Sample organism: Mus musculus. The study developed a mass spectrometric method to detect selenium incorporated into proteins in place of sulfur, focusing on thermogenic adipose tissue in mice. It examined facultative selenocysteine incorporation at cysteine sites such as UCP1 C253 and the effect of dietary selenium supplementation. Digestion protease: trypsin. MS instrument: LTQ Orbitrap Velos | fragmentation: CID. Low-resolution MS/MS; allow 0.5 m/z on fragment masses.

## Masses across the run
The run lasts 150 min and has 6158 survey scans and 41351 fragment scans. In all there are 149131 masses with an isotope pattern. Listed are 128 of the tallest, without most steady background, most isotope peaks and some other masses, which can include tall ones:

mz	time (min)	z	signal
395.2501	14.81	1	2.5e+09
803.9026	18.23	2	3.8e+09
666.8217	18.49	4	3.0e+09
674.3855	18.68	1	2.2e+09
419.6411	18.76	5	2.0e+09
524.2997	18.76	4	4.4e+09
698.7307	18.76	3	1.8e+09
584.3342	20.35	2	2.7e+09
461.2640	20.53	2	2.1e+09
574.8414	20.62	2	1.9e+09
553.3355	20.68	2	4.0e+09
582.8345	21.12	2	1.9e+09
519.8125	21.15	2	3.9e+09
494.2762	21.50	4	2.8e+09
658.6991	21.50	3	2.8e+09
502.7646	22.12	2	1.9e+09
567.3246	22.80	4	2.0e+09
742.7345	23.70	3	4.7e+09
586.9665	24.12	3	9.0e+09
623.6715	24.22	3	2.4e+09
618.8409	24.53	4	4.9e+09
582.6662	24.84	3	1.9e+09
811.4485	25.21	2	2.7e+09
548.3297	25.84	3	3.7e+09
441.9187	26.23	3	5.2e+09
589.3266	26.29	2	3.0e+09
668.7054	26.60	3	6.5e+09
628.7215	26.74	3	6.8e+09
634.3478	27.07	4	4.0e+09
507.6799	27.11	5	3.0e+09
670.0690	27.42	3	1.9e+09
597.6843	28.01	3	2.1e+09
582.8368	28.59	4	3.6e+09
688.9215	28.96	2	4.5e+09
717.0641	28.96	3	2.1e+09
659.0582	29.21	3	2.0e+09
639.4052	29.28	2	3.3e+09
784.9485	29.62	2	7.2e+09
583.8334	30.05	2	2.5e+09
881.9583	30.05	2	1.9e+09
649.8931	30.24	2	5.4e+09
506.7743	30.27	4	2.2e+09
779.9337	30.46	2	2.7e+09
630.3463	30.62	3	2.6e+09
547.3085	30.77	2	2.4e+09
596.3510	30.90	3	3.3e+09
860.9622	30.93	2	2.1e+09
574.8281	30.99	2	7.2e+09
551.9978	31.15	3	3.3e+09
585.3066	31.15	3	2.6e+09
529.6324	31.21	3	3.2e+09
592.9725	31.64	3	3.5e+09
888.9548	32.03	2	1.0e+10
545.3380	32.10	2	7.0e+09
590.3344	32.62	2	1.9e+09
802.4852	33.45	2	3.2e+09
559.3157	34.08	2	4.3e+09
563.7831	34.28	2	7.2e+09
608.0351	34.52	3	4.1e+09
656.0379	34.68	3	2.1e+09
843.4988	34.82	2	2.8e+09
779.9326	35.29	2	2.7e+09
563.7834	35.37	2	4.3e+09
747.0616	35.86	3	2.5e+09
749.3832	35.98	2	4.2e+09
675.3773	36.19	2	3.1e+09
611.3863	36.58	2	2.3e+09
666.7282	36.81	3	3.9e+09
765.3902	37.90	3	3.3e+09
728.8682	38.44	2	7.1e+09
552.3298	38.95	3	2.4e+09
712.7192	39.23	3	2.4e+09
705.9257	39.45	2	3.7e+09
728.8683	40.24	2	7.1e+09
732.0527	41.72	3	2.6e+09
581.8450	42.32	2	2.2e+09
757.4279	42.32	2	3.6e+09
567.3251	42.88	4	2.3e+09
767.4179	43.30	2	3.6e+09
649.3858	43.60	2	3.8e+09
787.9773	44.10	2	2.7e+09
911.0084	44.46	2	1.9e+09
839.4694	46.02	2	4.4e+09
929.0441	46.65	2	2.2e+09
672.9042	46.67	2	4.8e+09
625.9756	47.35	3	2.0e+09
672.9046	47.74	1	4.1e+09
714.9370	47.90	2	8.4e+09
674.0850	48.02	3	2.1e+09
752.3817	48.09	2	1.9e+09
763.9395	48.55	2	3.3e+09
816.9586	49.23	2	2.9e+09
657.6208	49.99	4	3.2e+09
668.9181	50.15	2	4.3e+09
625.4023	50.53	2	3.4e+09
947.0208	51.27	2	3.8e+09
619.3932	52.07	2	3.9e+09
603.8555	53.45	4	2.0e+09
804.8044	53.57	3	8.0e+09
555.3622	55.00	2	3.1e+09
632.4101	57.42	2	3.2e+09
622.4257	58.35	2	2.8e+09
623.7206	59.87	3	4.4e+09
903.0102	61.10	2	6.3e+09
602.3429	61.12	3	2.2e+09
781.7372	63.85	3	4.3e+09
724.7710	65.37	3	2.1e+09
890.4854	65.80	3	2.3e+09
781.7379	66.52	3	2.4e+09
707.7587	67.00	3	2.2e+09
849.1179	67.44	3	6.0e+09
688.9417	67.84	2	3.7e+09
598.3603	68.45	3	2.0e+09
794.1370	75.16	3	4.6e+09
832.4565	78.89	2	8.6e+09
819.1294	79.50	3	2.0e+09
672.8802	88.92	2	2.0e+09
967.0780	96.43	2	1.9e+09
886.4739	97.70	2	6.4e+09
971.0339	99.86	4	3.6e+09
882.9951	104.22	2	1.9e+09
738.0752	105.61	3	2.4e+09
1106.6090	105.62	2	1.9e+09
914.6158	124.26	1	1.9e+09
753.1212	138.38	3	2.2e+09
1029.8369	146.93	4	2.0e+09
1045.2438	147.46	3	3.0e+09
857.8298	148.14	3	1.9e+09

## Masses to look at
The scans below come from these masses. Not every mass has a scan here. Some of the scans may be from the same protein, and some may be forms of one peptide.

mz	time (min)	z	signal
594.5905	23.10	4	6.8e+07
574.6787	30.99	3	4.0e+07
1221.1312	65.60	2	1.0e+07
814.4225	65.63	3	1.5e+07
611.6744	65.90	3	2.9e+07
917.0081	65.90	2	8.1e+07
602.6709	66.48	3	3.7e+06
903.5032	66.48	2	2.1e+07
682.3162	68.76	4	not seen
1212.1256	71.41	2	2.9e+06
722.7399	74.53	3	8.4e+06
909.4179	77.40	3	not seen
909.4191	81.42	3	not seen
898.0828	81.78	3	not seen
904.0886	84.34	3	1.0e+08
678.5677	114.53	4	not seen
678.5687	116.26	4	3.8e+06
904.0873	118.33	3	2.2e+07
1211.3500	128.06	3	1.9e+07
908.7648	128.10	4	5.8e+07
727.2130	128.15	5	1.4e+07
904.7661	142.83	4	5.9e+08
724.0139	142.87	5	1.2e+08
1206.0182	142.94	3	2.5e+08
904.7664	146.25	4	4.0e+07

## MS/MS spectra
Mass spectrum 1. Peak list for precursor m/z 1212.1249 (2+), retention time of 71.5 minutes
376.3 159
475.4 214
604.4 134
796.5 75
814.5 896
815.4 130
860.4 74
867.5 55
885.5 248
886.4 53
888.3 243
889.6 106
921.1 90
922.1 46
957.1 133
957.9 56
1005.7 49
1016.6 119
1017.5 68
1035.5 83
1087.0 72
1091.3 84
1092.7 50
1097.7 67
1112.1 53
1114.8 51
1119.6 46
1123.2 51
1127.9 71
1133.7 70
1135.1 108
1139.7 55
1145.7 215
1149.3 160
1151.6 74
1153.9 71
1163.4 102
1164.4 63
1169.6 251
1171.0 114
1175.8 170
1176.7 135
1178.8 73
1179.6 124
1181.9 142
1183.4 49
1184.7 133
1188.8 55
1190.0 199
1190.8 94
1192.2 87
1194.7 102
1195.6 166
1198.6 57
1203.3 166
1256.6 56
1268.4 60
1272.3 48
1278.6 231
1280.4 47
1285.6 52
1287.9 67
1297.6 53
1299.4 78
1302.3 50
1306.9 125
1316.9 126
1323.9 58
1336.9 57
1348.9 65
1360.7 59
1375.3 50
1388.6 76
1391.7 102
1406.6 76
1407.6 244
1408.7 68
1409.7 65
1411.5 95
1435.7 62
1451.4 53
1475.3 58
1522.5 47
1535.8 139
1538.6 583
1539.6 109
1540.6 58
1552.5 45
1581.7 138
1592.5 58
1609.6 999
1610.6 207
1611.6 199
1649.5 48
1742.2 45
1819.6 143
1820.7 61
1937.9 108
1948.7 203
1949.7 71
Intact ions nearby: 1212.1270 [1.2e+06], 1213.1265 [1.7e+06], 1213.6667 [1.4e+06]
Top hit: [TMT6plex]-AANE[Dehydrated]AGYFNEEMAPIEVK[TMT6plex] (confidence 0.80)
Fragment assignments: 376.3 = y_1 | 475.4 = y_2 | 604.4 = y_3 | 796.5 = y_5-H2O | 814.5 = y_5 | 815.4 = y_5 M+1 | 860.4 = a_7 | 867.5 = y_6-H2O | 885.5 = y_6 | 886.4 = y_6 M+1 | 888.3 = b_7 | 1016.6 = y_7 | 1035.5 = b_8 | 1145.7 = y_8 | 1149.3 = b_9 | 1203.3 = precursor-H2O++ | 1256.6 = y_9-H2O | 1278.6 = b_10 | 1388.6 = y_10 | 1407.6 = b_11 | 1408.7 = b_11 M+1 | 1535.8 = y_11 | 1538.6 = b_12 | 1539.6 = b_12 M+1 | 1581.7 = a_13 | 1592.5 = b_13-NH3 | 1609.6 = b_13 | 1610.6 = b_13 M+1 | 1819.6 = b_15 | 1820.7 = b_15 M+1 | 1937.9 = y_15 | 1948.7 = b_16 | 1949.7 = b_16 M+1

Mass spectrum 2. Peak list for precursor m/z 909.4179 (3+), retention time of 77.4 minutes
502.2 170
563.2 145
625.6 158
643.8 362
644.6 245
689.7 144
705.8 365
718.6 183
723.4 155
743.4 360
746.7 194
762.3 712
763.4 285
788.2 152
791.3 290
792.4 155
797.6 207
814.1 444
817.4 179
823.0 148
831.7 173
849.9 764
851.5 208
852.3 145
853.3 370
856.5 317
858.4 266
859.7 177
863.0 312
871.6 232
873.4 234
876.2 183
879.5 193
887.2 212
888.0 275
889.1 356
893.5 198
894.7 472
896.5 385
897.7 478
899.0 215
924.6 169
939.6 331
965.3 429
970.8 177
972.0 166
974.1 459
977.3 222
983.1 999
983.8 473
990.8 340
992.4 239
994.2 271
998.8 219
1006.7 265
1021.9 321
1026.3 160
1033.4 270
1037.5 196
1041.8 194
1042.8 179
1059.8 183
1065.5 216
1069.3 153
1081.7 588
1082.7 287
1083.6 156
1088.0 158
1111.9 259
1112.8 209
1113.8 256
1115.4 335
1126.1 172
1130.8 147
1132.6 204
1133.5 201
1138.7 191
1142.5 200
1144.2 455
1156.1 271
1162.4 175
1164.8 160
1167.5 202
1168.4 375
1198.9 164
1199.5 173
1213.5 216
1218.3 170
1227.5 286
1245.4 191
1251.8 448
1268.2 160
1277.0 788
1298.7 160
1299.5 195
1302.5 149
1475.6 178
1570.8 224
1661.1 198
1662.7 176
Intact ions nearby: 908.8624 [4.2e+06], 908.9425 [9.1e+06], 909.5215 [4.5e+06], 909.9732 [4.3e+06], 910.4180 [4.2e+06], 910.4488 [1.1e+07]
Top hit: [TMT6plex]-DAEVVLC[Nethylmaleimide]GGTESM[Oxidation]SQSPYC[Nethylmaleimide]VR (confidence 0.99)
Fragment assignments: 502.2 = y_3 | 743.4 = b_5 | 762.3 = y_5 | 763.4 = y_5 M+1 | 856.5 = b_6 | 939.6 = b_15++ | 974.1 = b_16-H2O++ | 977.3 = y_7 | 983.1 = b_16++ | 992.4 = y_16++ | 1156.1 = y_19++ | 1277.0 = b_20++ | 1298.7 = y_10 | 1662.7 = b_13

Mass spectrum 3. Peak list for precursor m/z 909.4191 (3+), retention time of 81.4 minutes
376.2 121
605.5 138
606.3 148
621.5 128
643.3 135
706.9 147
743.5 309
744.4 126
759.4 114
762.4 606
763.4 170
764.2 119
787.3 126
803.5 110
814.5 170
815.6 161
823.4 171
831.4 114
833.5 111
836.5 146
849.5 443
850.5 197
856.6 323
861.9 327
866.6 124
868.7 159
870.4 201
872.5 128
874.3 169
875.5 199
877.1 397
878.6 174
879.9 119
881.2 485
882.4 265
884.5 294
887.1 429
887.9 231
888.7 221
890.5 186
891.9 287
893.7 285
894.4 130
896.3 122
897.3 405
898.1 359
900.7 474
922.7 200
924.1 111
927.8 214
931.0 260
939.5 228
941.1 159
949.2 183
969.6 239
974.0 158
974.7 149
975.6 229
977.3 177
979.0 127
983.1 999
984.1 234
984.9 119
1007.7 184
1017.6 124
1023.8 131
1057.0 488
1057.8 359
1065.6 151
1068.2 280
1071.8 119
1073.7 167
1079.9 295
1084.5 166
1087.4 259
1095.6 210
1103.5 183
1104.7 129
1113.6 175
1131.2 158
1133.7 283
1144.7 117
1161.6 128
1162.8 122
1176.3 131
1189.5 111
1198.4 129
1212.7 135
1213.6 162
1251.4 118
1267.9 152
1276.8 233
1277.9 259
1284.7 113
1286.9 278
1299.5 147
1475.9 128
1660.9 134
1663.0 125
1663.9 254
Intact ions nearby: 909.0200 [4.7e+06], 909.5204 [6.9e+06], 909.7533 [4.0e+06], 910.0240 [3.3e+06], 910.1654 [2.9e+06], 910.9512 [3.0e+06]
Same precursor as scan 2, but 4 min later. Recurring here: scan 2's b_5, b_6, b_13, b_15++, b_16++, b_20++, y_5 and y_7.
Top hit: [TMT6plex]-DAEVVLC[Nethylmaleimide]GGTESM[Oxidation]SQSPYC[Nethylmaleimide]VR (confidence 0.90)
Fragment assignments: 743.5 = b_5 | 744.4 = b_5 M+1 | 762.4 = y_5 | 763.4 = y_5 M+1 | 849.5 = y_6 | 850.5 = y_6 M+1 | 856.6 = b_6 | 875.5 = b_14++ | 939.5 = b_15++ | 977.3 = y_7 | 983.1 = b_16++ | 1084.5 = b_7 | 1276.8 = b_20++ | 1663.0 = b_13

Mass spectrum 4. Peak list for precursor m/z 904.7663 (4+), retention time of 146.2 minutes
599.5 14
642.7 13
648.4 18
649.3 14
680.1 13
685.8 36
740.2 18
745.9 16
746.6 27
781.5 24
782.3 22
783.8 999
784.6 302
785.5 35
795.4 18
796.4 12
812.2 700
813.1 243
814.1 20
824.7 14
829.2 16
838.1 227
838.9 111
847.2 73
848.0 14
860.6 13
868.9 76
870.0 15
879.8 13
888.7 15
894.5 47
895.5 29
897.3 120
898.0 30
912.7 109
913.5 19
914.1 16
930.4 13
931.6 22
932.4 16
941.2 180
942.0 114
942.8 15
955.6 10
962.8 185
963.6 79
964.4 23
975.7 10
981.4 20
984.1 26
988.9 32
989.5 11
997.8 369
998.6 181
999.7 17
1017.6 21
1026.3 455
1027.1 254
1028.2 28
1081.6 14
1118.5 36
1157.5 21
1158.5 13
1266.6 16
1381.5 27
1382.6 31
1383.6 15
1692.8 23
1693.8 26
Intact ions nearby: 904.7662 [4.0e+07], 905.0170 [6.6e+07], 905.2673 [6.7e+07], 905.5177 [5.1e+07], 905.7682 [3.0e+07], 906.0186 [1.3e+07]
Top hit: [TMT6plex]-VVGYFVSGC[Nethylmaleimide]DPTIMGIGPVPAINGALK[TMT6plex]K[TMT6plex] (confidence 0.99)
Fragment assignments: 783.8 = y_11++ | 812.2 = y_12++ | 894.5 = b_6 | 895.5 = b_6 M+1 | 897.3 = y_14++ | 912.7 = b_14++ | 941.2 = b_15++ | 962.8 = y_15++ | 981.4 = b_7 | 997.8 = b_16++ | 1026.3 = b_17++ | 1118.5 = y_18++ | 1381.5 = b_10 | 1692.8 = b_13 | 1693.8 = b_13 M+1

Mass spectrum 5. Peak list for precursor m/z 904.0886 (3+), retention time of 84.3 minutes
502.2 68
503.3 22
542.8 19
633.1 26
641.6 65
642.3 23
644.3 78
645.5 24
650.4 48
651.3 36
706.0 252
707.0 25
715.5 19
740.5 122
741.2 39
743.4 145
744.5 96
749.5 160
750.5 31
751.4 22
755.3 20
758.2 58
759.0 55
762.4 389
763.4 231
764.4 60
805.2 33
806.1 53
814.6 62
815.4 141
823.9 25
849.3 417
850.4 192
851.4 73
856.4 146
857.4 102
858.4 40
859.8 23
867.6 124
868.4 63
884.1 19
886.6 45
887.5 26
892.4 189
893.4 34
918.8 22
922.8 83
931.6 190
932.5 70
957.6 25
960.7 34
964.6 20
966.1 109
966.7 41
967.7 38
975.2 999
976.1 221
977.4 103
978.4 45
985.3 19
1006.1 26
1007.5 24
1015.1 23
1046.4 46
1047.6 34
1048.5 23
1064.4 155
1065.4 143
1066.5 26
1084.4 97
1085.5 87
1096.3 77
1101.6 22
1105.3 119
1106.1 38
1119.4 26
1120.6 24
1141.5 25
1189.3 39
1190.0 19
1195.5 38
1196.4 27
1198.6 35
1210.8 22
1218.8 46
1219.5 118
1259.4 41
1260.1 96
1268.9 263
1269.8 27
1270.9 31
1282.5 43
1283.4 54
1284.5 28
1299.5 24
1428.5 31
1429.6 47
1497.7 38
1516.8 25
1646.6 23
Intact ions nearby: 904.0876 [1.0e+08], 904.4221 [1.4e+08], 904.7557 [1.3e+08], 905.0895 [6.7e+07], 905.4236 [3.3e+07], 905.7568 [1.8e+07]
Relative to scan 2, this peptide measures about 15.99 Da lighter. Recurring here: that scan's b_5, b_6, y_3, y_5 and y_7. Moved by the same mass, divided by the ion's charge: that scan's b_13 to 1646.6, b_15++ to 931.6, b_16++ to 975.2, b_20++ to 1268.9, y_10 to 1282.5.
Top hit: [TMT6plex]-DAEVVLC[Nethylmaleimide]GGTESMSQSPYC[Nethylmaleimide]VR (confidence 0.99)
Fragment assignments: 502.2 = y_3 | 503.3 = y_3 M+1 | 644.3 = b_4 | 706.0 = b_11-H2O++ or y_11++ | 743.4 = b_5 | 749.5 = b_12-H2O++ | 762.4 = y_5 | 763.4 = y_5 M+1 | 849.3 = y_6 | 850.4 = y_6 M+1 | 856.4 = b_6 | 857.4 = b_6 M+1 | 867.6 = b_14++ | 931.6 = b_15++ | 966.1 = b_16-H2O++ | 975.2 = b_16++ | 977.4 = y_7 | 978.4 = y_7 M+1 | 1064.4 = y_8 | 1084.4 = b_7 | 1105.3 = b_18++ | 1141.5 = b_8 | 1195.5 = y_9 | 1196.4 = y_9 M+1 | 1198.6 = b_9 | 1219.5 = b_19++ | 1268.9 = b_20++ | 1282.5 = y_10 | 1299.5 = b_10 | 1428.5 = b_11 | 1646.6 = b_13

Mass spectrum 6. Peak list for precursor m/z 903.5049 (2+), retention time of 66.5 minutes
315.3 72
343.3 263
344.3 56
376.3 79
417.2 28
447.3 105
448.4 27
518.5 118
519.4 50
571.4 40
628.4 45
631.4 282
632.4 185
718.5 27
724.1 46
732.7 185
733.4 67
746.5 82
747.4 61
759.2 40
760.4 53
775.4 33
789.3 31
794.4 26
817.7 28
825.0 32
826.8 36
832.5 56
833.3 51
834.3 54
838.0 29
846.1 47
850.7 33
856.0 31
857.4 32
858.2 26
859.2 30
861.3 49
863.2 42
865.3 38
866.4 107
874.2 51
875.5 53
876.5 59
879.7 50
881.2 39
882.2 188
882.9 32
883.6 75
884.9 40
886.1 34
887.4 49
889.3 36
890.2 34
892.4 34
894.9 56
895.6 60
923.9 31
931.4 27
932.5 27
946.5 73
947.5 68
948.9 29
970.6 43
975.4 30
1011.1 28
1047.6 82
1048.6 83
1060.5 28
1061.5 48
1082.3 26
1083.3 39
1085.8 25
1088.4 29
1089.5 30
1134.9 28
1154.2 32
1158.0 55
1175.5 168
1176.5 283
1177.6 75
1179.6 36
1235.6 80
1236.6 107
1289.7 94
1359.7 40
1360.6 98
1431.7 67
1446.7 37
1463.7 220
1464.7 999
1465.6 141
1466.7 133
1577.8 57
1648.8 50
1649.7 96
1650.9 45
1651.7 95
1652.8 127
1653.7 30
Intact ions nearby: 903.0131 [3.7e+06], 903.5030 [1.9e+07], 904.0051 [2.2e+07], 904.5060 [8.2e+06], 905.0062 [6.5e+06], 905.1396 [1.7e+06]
Top hit: [TMT6plex]-LPMGMTAEN[Deamidated]LAAK[TMT6plex] (confidence 0.99)
Fragment assignments: 315.3 = a_1 | 343.3 = b_1 | 376.3 = y_1 | 447.3 = y_2 | 448.4 = y_2 M+1 | 518.5 = y_3 | 519.4 = y_3 M+1 | 571.4 = b_3 | 628.4 = b_4 | 631.4 = y_4 | 732.7 = y_12++ | 746.5 = y_5 | 832.5 = a_6 | 857.4 = y_6-H2O | 875.5 = y_6 | 931.4 = b_7 | 946.5 = y_7 | 1047.6 = y_8 | 1060.5 = b_8 | 1175.5 = b_9 | 1235.6 = y_10 | 1359.7 = b_11 | 1446.7 = y_12-NH3 | 1463.7 = y_12

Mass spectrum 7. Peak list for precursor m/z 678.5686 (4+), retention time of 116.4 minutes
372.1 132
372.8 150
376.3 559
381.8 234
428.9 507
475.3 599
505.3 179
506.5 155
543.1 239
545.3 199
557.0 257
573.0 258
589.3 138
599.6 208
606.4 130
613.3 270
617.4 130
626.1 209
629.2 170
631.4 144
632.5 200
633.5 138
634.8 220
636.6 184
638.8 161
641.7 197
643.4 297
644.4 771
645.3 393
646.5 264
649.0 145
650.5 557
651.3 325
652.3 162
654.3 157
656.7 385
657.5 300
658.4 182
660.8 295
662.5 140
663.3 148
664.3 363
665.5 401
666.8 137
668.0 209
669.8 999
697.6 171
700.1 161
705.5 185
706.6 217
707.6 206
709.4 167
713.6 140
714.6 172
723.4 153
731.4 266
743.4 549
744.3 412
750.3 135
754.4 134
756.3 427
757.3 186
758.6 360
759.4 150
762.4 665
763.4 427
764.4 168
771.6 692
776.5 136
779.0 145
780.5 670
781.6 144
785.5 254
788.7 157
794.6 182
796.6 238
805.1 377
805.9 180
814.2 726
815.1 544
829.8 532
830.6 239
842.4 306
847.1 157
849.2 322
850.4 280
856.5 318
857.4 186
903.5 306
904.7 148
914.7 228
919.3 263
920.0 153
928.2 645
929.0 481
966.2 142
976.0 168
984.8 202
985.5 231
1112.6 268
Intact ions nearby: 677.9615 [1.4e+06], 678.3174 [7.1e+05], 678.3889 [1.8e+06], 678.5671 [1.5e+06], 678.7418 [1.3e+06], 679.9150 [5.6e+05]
Top hit: [TMT6plex]-DAEVVLC[Nethylmaleimide]GGTESMSQSPYC[Nethylmaleimide]VR isolated at M+1 (confidence 0.99)
Fragment assignments: 545.3 = b_3 | 644.4 = b_4 | 645.3 = b_4 M+1 | 650.5 = b_10++ | 665.5 = y_4 | 743.4 = b_5 | 758.6 = b_12++ | 762.4 = y_5 | 763.4 = y_5 M+1 | 785.5 = y_13++ | 814.2 = y_14++ | 849.2 = y_6 | 856.5 = b_6 | 857.4 = b_6 M+1 | 928.2 = y_15++ | 984.8 = y_16++

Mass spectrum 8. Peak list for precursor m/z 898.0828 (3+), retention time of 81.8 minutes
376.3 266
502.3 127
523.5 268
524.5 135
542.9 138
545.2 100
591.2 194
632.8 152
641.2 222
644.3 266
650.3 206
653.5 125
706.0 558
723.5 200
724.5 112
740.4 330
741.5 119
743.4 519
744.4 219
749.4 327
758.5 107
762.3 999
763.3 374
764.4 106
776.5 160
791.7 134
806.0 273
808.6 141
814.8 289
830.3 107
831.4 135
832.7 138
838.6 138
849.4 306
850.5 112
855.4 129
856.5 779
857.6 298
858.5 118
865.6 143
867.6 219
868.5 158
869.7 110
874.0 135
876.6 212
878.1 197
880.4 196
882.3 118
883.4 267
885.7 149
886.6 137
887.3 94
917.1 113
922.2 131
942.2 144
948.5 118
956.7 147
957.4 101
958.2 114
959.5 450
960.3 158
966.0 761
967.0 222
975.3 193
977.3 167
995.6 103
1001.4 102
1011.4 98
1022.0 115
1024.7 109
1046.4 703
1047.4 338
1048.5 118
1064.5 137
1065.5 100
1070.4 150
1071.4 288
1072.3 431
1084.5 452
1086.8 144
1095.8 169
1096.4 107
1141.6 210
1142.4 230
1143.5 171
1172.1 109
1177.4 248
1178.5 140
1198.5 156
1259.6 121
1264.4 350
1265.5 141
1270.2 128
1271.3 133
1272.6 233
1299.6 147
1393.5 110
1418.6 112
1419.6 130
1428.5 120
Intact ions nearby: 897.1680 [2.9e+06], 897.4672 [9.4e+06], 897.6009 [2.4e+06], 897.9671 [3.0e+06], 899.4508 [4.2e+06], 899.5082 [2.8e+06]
Top hit: no confident match

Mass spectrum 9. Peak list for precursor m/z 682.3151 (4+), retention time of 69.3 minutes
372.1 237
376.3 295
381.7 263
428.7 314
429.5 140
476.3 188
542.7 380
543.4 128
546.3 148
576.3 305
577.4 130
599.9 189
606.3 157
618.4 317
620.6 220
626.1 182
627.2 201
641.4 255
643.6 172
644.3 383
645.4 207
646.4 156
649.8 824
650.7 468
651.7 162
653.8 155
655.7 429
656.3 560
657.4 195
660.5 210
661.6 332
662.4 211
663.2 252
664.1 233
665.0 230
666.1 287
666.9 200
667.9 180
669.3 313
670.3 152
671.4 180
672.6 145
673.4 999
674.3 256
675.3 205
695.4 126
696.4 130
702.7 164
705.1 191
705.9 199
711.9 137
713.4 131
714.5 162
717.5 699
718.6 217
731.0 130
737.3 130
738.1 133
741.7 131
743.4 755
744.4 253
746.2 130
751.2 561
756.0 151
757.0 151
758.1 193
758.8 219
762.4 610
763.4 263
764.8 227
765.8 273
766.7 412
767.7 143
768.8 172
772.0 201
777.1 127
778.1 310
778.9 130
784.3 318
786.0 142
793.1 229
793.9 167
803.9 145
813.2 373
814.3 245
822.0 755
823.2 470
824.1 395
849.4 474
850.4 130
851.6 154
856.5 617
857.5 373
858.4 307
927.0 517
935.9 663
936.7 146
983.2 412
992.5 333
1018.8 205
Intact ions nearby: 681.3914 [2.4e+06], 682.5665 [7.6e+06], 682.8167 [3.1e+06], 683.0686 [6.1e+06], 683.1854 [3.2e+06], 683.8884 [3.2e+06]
Same neutral mass as scan 2, at another charge, but 8 min earlier. The peaks in common include scan 2's b_5, b_6, b_16++, y_5 and y_16++.
Top hit: [TMT6plex]-DAEVVLC[Nethylmaleimide]GGTESM[Oxidation]SQSPYC[Nethylmaleimide]VR (confidence 0.99)
Fragment assignments: 644.3 = b_4 | 645.4 = b_4 M+1 | 649.8 = y_10++ | 714.5 = y_11++ | 743.4 = b_5 | 762.4 = y_5 | 763.4 = y_5 M+1 | 764.8 = y_12++ | 822.0 = y_14++ | 849.4 = y_6 | 850.4 = y_6 M+1 | 856.5 = b_6 | 857.5 = b_6 M+1 | 935.9 = y_15++ | 983.2 = b_16++ | 992.5 = y_16++

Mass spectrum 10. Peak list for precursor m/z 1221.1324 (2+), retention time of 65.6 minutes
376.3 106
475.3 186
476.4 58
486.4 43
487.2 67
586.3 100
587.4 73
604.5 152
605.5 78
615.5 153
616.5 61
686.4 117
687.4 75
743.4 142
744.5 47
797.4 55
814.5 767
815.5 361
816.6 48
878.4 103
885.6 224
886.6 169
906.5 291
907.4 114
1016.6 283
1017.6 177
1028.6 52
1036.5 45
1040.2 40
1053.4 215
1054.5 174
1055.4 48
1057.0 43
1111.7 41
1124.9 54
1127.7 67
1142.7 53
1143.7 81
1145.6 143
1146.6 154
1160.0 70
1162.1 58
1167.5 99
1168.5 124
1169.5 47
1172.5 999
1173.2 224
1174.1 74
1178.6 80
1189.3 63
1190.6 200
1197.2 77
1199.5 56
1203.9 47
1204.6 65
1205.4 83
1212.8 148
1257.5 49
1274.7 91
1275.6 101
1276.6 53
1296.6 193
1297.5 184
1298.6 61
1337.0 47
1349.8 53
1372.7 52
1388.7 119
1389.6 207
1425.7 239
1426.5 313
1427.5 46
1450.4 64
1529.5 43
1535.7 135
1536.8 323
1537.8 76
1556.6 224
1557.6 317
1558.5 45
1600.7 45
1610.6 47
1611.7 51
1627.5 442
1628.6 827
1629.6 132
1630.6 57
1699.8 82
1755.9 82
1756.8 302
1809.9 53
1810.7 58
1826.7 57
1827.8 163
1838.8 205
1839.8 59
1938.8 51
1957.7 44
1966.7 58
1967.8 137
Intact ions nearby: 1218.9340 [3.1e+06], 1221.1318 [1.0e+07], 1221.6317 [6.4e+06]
Top hit: [TMT6plex]-AANEAGYFNEEMAPIEVK[TMT6plex] (confidence 0.99)
Fragment assignments: 376.3 = y_1 | 475.3 = y_2 | 476.4 = y_2 M+1 | 486.4 = b_3 | 586.3 = y_3-H2O | 604.5 = y_3 | 605.5 = y_3 M+1 | 615.5 = b_4 | 616.5 = b_4 M+1 | 686.4 = b_5 | 743.4 = b_6 | 744.5 = b_6 M+1 | 797.4 = y_5-NH3 | 814.5 = y_5 | 815.5 = y_5 M+1 | 878.4 = y_13++ or a_7 | 885.6 = y_6 | 906.5 = b_7 | 907.4 = b_7 M+1 | 1016.6 = y_7 | 1017.6 = y_7 M+1 | 1036.5 = b_8-NH3 | 1053.4 = b_8 | 1054.5 = b_8 M+1 | 1127.7 = y_8-H2O | 1145.6 = y_8 | 1167.5 = b_9 | 1257.5 = y_9-NH3 | 1274.7 = y_9 | 1296.6 = b_10 | 1297.5 = b_10 M+1 | 1388.7 = y_10 | 1425.7 = b_11 | 1535.7 = y_11 | 1556.6 = b_12 | 1610.6 = b_13-NH3 | 1611.7 = b_13-NH3 M+1 | 1627.5 = b_13 | 1755.9 = y_13

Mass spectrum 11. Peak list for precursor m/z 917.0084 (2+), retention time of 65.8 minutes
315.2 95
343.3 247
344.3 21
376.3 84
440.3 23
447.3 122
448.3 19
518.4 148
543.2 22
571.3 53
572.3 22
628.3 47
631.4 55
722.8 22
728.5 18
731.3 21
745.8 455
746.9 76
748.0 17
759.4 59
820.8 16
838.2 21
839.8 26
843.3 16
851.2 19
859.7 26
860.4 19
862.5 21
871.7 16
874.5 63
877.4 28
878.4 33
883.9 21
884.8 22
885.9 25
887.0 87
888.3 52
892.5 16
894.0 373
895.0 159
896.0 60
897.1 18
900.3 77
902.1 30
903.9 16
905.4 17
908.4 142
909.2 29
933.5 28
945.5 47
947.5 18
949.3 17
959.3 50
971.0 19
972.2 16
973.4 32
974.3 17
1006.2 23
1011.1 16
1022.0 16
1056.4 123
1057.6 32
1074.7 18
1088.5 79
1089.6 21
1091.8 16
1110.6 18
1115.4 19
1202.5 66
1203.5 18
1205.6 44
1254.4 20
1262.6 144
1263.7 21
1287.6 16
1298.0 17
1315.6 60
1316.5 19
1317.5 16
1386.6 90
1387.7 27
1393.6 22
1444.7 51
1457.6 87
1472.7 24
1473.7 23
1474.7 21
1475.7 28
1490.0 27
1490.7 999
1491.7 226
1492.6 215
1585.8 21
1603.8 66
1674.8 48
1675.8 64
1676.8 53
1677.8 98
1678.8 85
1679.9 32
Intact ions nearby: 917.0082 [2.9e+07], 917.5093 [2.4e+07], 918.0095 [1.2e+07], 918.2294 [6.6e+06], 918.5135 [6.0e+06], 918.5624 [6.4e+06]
Relative to scan 6, this peptide measures about 27.01 Da heavier. Shared peaks include that scan's b_1, b_3, b_4, y_1, y_2, y_3 and y_4. Moved by the same mass, divided by the ion's charge: that scan's b_9 to 1202.5, b_11 to 1386.6, y_10 to 1262.6, y_12 to 1490.7, y_12++ to 745.8.
Top hit: [TMT6plex]-LPMGMT[Formyl]AENLAAK[TMT6plex] (confidence 0.90)
Fragment assignments: 315.2 = a_1 | 343.3 = b_1 | 376.3 = y_1 | 440.3 = b_2 | 447.3 = y_2 | 448.3 = y_2 M+1 | 518.4 = y_3 | 543.2 = a_3 | 571.3 = b_3 | 572.3 = b_3 M+1 | 628.3 = b_4 | 631.4 = y_4 | 731.3 = a_5 | 745.8 = y_12++ | 759.4 = b_5 | 874.5 = y_6 | 888.3 = b_6 | 945.5 = y_7 | 959.3 = b_7 | 1056.4 = y_8-H2O | 1088.5 = b_8 | 1089.6 = b_8 M+1 | 1202.5 = b_9 | 1203.5 = b_9 M+1 | 1205.6 = y_9 | 1262.6 = y_10 | 1263.7 = y_10 M+1 | 1315.6 = b_10 | 1316.5 = b_10 M+1 | 1386.6 = b_11 | 1387.7 = b_11 M+1 | 1393.6 = y_11 | 1457.6 = b_12 | 1472.7 = y_12-H2O | 1490.7 = y_12 | 1491.7 = y_12 M+1

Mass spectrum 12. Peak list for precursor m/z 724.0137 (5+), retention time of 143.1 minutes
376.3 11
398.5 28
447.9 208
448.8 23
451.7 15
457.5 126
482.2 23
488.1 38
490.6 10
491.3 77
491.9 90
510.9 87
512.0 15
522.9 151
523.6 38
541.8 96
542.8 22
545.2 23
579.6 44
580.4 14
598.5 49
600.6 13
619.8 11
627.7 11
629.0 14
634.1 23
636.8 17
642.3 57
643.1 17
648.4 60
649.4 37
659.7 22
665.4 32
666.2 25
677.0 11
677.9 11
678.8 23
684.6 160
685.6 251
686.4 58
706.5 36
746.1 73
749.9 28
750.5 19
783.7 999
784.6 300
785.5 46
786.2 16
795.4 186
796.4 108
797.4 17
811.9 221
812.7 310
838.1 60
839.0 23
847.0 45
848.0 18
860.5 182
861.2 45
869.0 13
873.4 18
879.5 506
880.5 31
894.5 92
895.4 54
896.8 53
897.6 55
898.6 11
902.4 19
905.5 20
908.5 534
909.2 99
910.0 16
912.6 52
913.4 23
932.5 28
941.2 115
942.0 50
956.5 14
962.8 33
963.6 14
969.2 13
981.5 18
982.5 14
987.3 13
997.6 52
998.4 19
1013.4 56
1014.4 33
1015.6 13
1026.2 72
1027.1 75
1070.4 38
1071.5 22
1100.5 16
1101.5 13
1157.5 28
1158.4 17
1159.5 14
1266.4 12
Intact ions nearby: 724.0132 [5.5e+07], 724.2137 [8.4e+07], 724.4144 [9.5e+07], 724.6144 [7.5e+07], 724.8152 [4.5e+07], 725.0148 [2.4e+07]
The same neutral mass as scan 4, at another charge, but 3 min earlier. Recurring here: that scan's b_6, b_14++, b_16++, y_11++ and y_15++.
Top hit: [TMT6plex]-VVGYFVSGC[Nethylmaleimide]DPTIMGIGPVPAINGALK[TMT6plex]K[TMT6plex] (confidence 0.98)
Fragment assignments: 447.9 = b_6++ | 648.4 = b_4 | 685.6 = y_9++ | 783.7 = y_11++ | 795.4 = b_5 | 796.4 = b_5 M+1 | 860.5 = y_20+++ | 879.5 = y_21+++ | 894.5 = b_6 | 895.4 = b_6 M+1 | 908.5 = y_22+++ | 912.6 = b_14++ | 941.2 = b_15++ or y_23+++ | 962.8 = y_15++ | 997.6 = b_16++

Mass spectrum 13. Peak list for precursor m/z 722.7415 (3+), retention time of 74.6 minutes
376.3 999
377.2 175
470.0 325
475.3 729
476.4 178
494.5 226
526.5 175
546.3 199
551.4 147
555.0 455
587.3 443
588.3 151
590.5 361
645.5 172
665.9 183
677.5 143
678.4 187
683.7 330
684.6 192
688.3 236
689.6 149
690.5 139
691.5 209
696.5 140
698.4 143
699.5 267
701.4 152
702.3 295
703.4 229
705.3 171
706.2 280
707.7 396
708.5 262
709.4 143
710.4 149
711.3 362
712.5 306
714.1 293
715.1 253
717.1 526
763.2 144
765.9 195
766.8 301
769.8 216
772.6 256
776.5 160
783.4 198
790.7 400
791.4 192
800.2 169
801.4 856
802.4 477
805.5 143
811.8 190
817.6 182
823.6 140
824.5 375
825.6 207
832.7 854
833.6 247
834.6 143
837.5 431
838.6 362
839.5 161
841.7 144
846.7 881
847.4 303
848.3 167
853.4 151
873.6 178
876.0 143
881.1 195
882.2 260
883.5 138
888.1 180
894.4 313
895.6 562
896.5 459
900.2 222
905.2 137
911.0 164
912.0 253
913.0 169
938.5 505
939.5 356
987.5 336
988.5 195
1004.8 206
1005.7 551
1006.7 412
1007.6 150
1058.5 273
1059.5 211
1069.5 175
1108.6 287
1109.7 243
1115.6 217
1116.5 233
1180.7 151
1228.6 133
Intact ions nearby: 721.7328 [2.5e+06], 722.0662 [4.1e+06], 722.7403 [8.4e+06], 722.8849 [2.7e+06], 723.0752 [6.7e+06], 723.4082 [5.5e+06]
Top hit: [TMT6plex]-LEDTLWAGLTD[Dehydrated]QHVK[TMT6plex] (confidence 0.75) / [TMT6plex]-LEDTLWAGLT[Dehydrated]DQHVK[TMT6plex] (confidence 0.10)
Fragment assignments (first sequence): 376.3 = y_1 | 377.2 = y_1 M+1 | 470.0 = y_6++ | 475.3 = y_2 | 476.4 = y_2 M+1 | 526.5 = y_7++ | 555.0 = y_8++ | 587.3 = b_3 | 588.3 = b_3 M+1 | 590.5 = y_9++ | 683.7 = y_10++ | 688.3 = b_4 | 714.1 = b_11++ | 717.1 = precursor-H2O+++ | 783.4 = b_5-H2O | 790.7 = y_12++ | 801.4 = b_5 | 802.4 = b_5 M+1 | 837.5 = y_5 | 846.7 = b_13++ | 938.5 = y_6 | 939.5 = y_6 M+1 | 987.5 = b_6 | 988.5 = b_6 M+1 | 1058.5 = b_7 | 1059.5 = b_7 M+1 | 1108.6 = y_8 | 1109.7 = y_8 M+1 | 1115.6 = b_8

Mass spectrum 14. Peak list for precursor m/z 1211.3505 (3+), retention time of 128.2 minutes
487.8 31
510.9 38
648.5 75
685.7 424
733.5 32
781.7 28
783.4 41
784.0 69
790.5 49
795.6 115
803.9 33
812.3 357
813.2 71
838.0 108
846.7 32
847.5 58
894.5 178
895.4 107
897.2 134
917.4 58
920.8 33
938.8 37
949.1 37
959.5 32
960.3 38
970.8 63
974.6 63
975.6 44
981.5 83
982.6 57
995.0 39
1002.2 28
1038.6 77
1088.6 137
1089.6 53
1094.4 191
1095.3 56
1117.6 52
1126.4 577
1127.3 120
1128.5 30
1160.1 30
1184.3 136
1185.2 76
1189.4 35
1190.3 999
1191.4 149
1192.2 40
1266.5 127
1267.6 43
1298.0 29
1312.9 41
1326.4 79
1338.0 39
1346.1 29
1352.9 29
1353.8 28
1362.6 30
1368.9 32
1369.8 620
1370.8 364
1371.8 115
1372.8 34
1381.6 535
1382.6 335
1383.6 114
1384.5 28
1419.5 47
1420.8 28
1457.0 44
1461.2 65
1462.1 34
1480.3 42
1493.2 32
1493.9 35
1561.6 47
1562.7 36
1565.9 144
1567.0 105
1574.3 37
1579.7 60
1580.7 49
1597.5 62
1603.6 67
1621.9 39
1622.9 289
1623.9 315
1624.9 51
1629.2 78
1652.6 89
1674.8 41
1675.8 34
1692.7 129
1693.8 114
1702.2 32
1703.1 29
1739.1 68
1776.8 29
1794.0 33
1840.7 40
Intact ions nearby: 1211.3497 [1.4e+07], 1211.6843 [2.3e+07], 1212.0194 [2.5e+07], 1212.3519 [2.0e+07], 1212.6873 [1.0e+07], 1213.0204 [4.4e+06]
Relative to scan 4, the neutral mass is about 15.99 Da heavier. Shared peaks include scan 4's b_6, b_7, b_10, b_13, y_12++ and y_14++. Moved by the same mass, divided by the ion's charge: scan 4's y_18++ to 1126.4.
Top hit: [TMT6plex]-VVGYFVSGC[Nethylmaleimide]DPTIM[Oxidation]GIGPVPAINGALK[TMT6plex]K[TMT6plex] (confidence 0.99)
Fragment assignments: 648.5 = b_4 | 733.5 = y_2 | 795.6 = b_5 | 812.3 = y_12++ | 894.5 = b_6 | 895.4 = b_6 M+1 | 897.2 = y_14++ | 974.6 = y_5 | 975.6 = y_5 M+1 | 981.5 = b_7 | 982.6 = b_7 M+1 | 1038.6 = b_8 | 1088.6 = y_6 | 1089.6 = y_6 M+1 | 1126.4 = y_18++ | 1266.5 = b_9 | 1267.6 = b_9 M+1 | 1369.8 = y_9 | 1370.8 = y_9 M+1 | 1381.6 = b_10 | 1382.6 = b_10 M+1 | 1561.6 = b_12-H2O | 1562.7 = b_12-H2O M+1 | 1565.9 = y_11 | 1567.0 = y_11 M+1 | 1574.3 = y_25++ | 1579.7 = b_12 | 1580.7 = b_12 M+1 | 1622.9 = y_12 | 1623.9 = y_12 M+1 | 1652.6 = y_27++ | 1674.8 = b_13-H2O | 1675.8 = b_13-H2O M+1 | 1692.7 = b_13 | 1693.8 = b_13 M+1

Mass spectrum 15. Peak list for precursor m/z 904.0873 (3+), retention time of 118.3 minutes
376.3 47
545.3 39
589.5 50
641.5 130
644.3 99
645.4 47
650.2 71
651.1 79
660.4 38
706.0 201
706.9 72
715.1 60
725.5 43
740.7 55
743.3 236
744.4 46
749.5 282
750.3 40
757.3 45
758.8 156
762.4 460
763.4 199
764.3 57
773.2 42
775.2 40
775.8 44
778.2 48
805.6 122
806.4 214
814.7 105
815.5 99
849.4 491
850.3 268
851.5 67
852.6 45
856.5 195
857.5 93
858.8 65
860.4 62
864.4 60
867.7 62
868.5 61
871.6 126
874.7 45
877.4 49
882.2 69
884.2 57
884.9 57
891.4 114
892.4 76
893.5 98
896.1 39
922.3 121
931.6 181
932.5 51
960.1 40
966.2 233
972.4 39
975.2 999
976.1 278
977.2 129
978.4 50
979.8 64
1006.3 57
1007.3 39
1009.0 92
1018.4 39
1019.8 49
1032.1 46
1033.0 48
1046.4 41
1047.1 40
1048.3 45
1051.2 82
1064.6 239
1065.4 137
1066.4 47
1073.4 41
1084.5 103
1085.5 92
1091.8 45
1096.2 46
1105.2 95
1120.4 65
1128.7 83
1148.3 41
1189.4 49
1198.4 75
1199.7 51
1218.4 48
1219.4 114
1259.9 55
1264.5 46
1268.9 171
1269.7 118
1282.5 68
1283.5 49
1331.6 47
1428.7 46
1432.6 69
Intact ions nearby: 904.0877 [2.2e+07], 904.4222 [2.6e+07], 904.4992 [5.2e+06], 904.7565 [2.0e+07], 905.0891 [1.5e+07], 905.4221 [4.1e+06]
Same precursor as scan 5, but 34 min later. The peaks in common include that scan's b_15++, b_16++, b_18++, b_19++, b_20++, y_5, y_6 and y_10.
Top hit: [TMT6plex]-DAEVVLC[Nethylmaleimide]GGTESMSQSPYC[Nethylmaleimide]VR (confidence 0.99)
Fragment assignments: 545.3 = b_3 | 641.5 = b_10-H2O++ or y_10++ | 644.3 = b_4 | 645.4 = b_4 M+1 | 706.0 = b_11-H2O++ or y_11++ | 743.3 = b_5 | 744.4 = b_5 M+1 | 749.5 = b_12-H2O++ | 758.8 = b_12++ | 762.4 = y_5 | 763.4 = y_5 M+1 | 849.4 = y_6 | 850.3 = y_6 M+1 | 856.5 = b_6 | 857.5 = b_6 M+1 | 931.6 = b_15++ | 975.2 = b_16++ | 1084.5 = b_7 | 1105.2 = b_18++ | 1219.4 = b_19++ | 1264.5 = y_10-H2O | 1268.9 = b_20++ | 1282.5 = y_10 | 1283.5 = y_10 M+1 | 1428.7 = b_11

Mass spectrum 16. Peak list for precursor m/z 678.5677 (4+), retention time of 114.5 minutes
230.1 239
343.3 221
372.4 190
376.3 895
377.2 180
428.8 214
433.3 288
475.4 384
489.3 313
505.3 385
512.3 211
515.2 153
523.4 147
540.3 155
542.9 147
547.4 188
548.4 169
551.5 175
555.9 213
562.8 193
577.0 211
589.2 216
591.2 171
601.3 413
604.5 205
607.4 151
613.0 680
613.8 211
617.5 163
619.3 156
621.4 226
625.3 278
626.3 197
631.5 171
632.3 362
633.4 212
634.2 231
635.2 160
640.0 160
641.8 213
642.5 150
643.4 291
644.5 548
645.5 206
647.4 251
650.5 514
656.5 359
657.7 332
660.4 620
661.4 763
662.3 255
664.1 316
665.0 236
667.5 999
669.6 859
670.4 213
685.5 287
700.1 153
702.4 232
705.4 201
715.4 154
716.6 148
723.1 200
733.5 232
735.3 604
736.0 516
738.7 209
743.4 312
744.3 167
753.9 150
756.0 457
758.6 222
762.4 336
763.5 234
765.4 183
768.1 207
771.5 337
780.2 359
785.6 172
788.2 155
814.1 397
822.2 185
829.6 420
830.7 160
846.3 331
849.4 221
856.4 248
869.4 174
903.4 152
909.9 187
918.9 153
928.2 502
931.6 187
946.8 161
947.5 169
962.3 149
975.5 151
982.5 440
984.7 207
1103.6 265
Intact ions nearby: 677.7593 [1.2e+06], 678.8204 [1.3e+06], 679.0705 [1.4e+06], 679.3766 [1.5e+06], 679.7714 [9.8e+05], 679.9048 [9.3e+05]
Top hit: [TMT6plex]-DAEVVLC[Nethylmaleimide]GGTESMSQSPYC[Nethylmaleimide]VR isolated at M+1 (confidence 0.90)
Fragment assignments: 489.3 = y_7++ | 644.5 = b_4 | 645.5 = b_4 M+1 | 650.5 = b_10++ | 743.4 = b_5 | 744.3 = b_5 M+1 | 758.6 = b_12++ | 762.4 = y_5 | 785.6 = y_13++ | 814.1 = y_14++ | 849.4 = y_6 | 856.4 = b_6 | 928.2 = y_15++ | 931.6 = b_15++ | 984.7 = y_16++

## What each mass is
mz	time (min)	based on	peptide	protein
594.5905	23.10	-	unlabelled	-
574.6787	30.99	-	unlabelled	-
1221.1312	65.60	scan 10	[TMT6plex]-AANEAGYFNEEMAPIEVK[TMT6plex]	Acaa2
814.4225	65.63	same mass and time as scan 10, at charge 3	[TMT6plex]-AANEAGYFNEEMAPIEVK[TMT6plex]	Acaa2
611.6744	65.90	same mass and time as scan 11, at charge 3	[TMT6plex]-LPMGMT[Formyl]AENLAAK[TMT6plex]	Acaa2
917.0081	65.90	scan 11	[TMT6plex]-LPMGMT[Formyl]AENLAAK[TMT6plex]	Acaa2
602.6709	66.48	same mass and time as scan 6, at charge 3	[TMT6plex]-LPMGMTAEN[Deamidated]LAAK[TMT6plex]	Acaa2
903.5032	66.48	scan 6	[TMT6plex]-LPMGMTAEN[Deamidated]LAAK[TMT6plex]	Acaa2
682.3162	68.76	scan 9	[TMT6plex]-DAEVVLC[Nethylmaleimide]GGTESM[Oxidation]SQSPYC[Nethylmaleimide]VR	Acaa2
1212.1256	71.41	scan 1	[TMT6plex]-AANE[Dehydrated]AGYFNEEMAPIEVK[TMT6plex] (uncertain)	Acaa2, if the peptide is right
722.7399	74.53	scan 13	[TMT6plex]-LEDTLWAGLTD[Dehydrated]QHVK[TMT6plex] (site uncertain)	Acaa2
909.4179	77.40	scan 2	[TMT6plex]-DAEVVLC[Nethylmaleimide]GGTESM[Oxidation]SQSPYC[Nethylmaleimide]VR	Acaa2
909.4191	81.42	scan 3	[TMT6plex]-DAEVVLC[Nethylmaleimide]GGTESM[Oxidation]SQSPYC[Nethylmaleimide]VR	Acaa2
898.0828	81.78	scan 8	unlabelled	-
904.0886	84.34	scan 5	[TMT6plex]-DAEVVLC[Nethylmaleimide]GGTESMSQSPYC[Nethylmaleimide]VR	Acaa2
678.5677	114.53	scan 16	[TMT6plex]-DAEVVLC[Nethylmaleimide]GGTESMSQSPYC[Nethylmaleimide]VR isolated at M+1	Acaa2
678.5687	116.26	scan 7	[TMT6plex]-DAEVVLC[Nethylmaleimide]GGTESMSQSPYC[Nethylmaleimide]VR isolated at M+1	Acaa2
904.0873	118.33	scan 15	[TMT6plex]-DAEVVLC[Nethylmaleimide]GGTESMSQSPYC[Nethylmaleimide]VR	Acaa2
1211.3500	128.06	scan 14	[TMT6plex]-VVGYFVSGC[Nethylmaleimide]DPTIM[Oxidation]GIGPVPAINGALK[TMT6plex]K[TMT6plex]	Acaa2
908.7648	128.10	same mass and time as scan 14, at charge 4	[TMT6plex]-VVGYFVSGC[Nethylmaleimide]DPTIM[Oxidation]GIGPVPAINGALK[TMT6plex]K[TMT6plex]	Acaa2
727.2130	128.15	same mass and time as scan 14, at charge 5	[TMT6plex]-VVGYFVSGC[Nethylmaleimide]DPTIM[Oxidation]GIGPVPAINGALK[TMT6plex]K[TMT6plex]	Acaa2
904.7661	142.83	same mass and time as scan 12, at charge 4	[TMT6plex]-VVGYFVSGC[Nethylmaleimide]DPTIMGIGPVPAINGALK[TMT6plex]K[TMT6plex]	Acaa2
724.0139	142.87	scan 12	[TMT6plex]-VVGYFVSGC[Nethylmaleimide]DPTIMGIGPVPAINGALK[TMT6plex]K[TMT6plex]	Acaa2
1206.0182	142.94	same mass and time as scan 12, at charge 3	[TMT6plex]-VVGYFVSGC[Nethylmaleimide]DPTIMGIGPVPAINGALK[TMT6plex]K[TMT6plex]	Acaa2
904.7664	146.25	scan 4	[TMT6plex]-VVGYFVSGC[Nethylmaleimide]DPTIMGIGPVPAINGALK[TMT6plex]K[TMT6plex]	Acaa2

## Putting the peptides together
- Scans 2, 3, 4, 5, 6, 7, 9, 10, 11, 12, 13, 14, 15 and 16: 5 peptides of 3-ketoacyl-CoA thiolase, mitochondrial (Acaa2, Q8BWT1). These scans cover residues 110-130, 144-171, 192-209 and 279-306 of its 397 residues. Scan 1 may belong here too.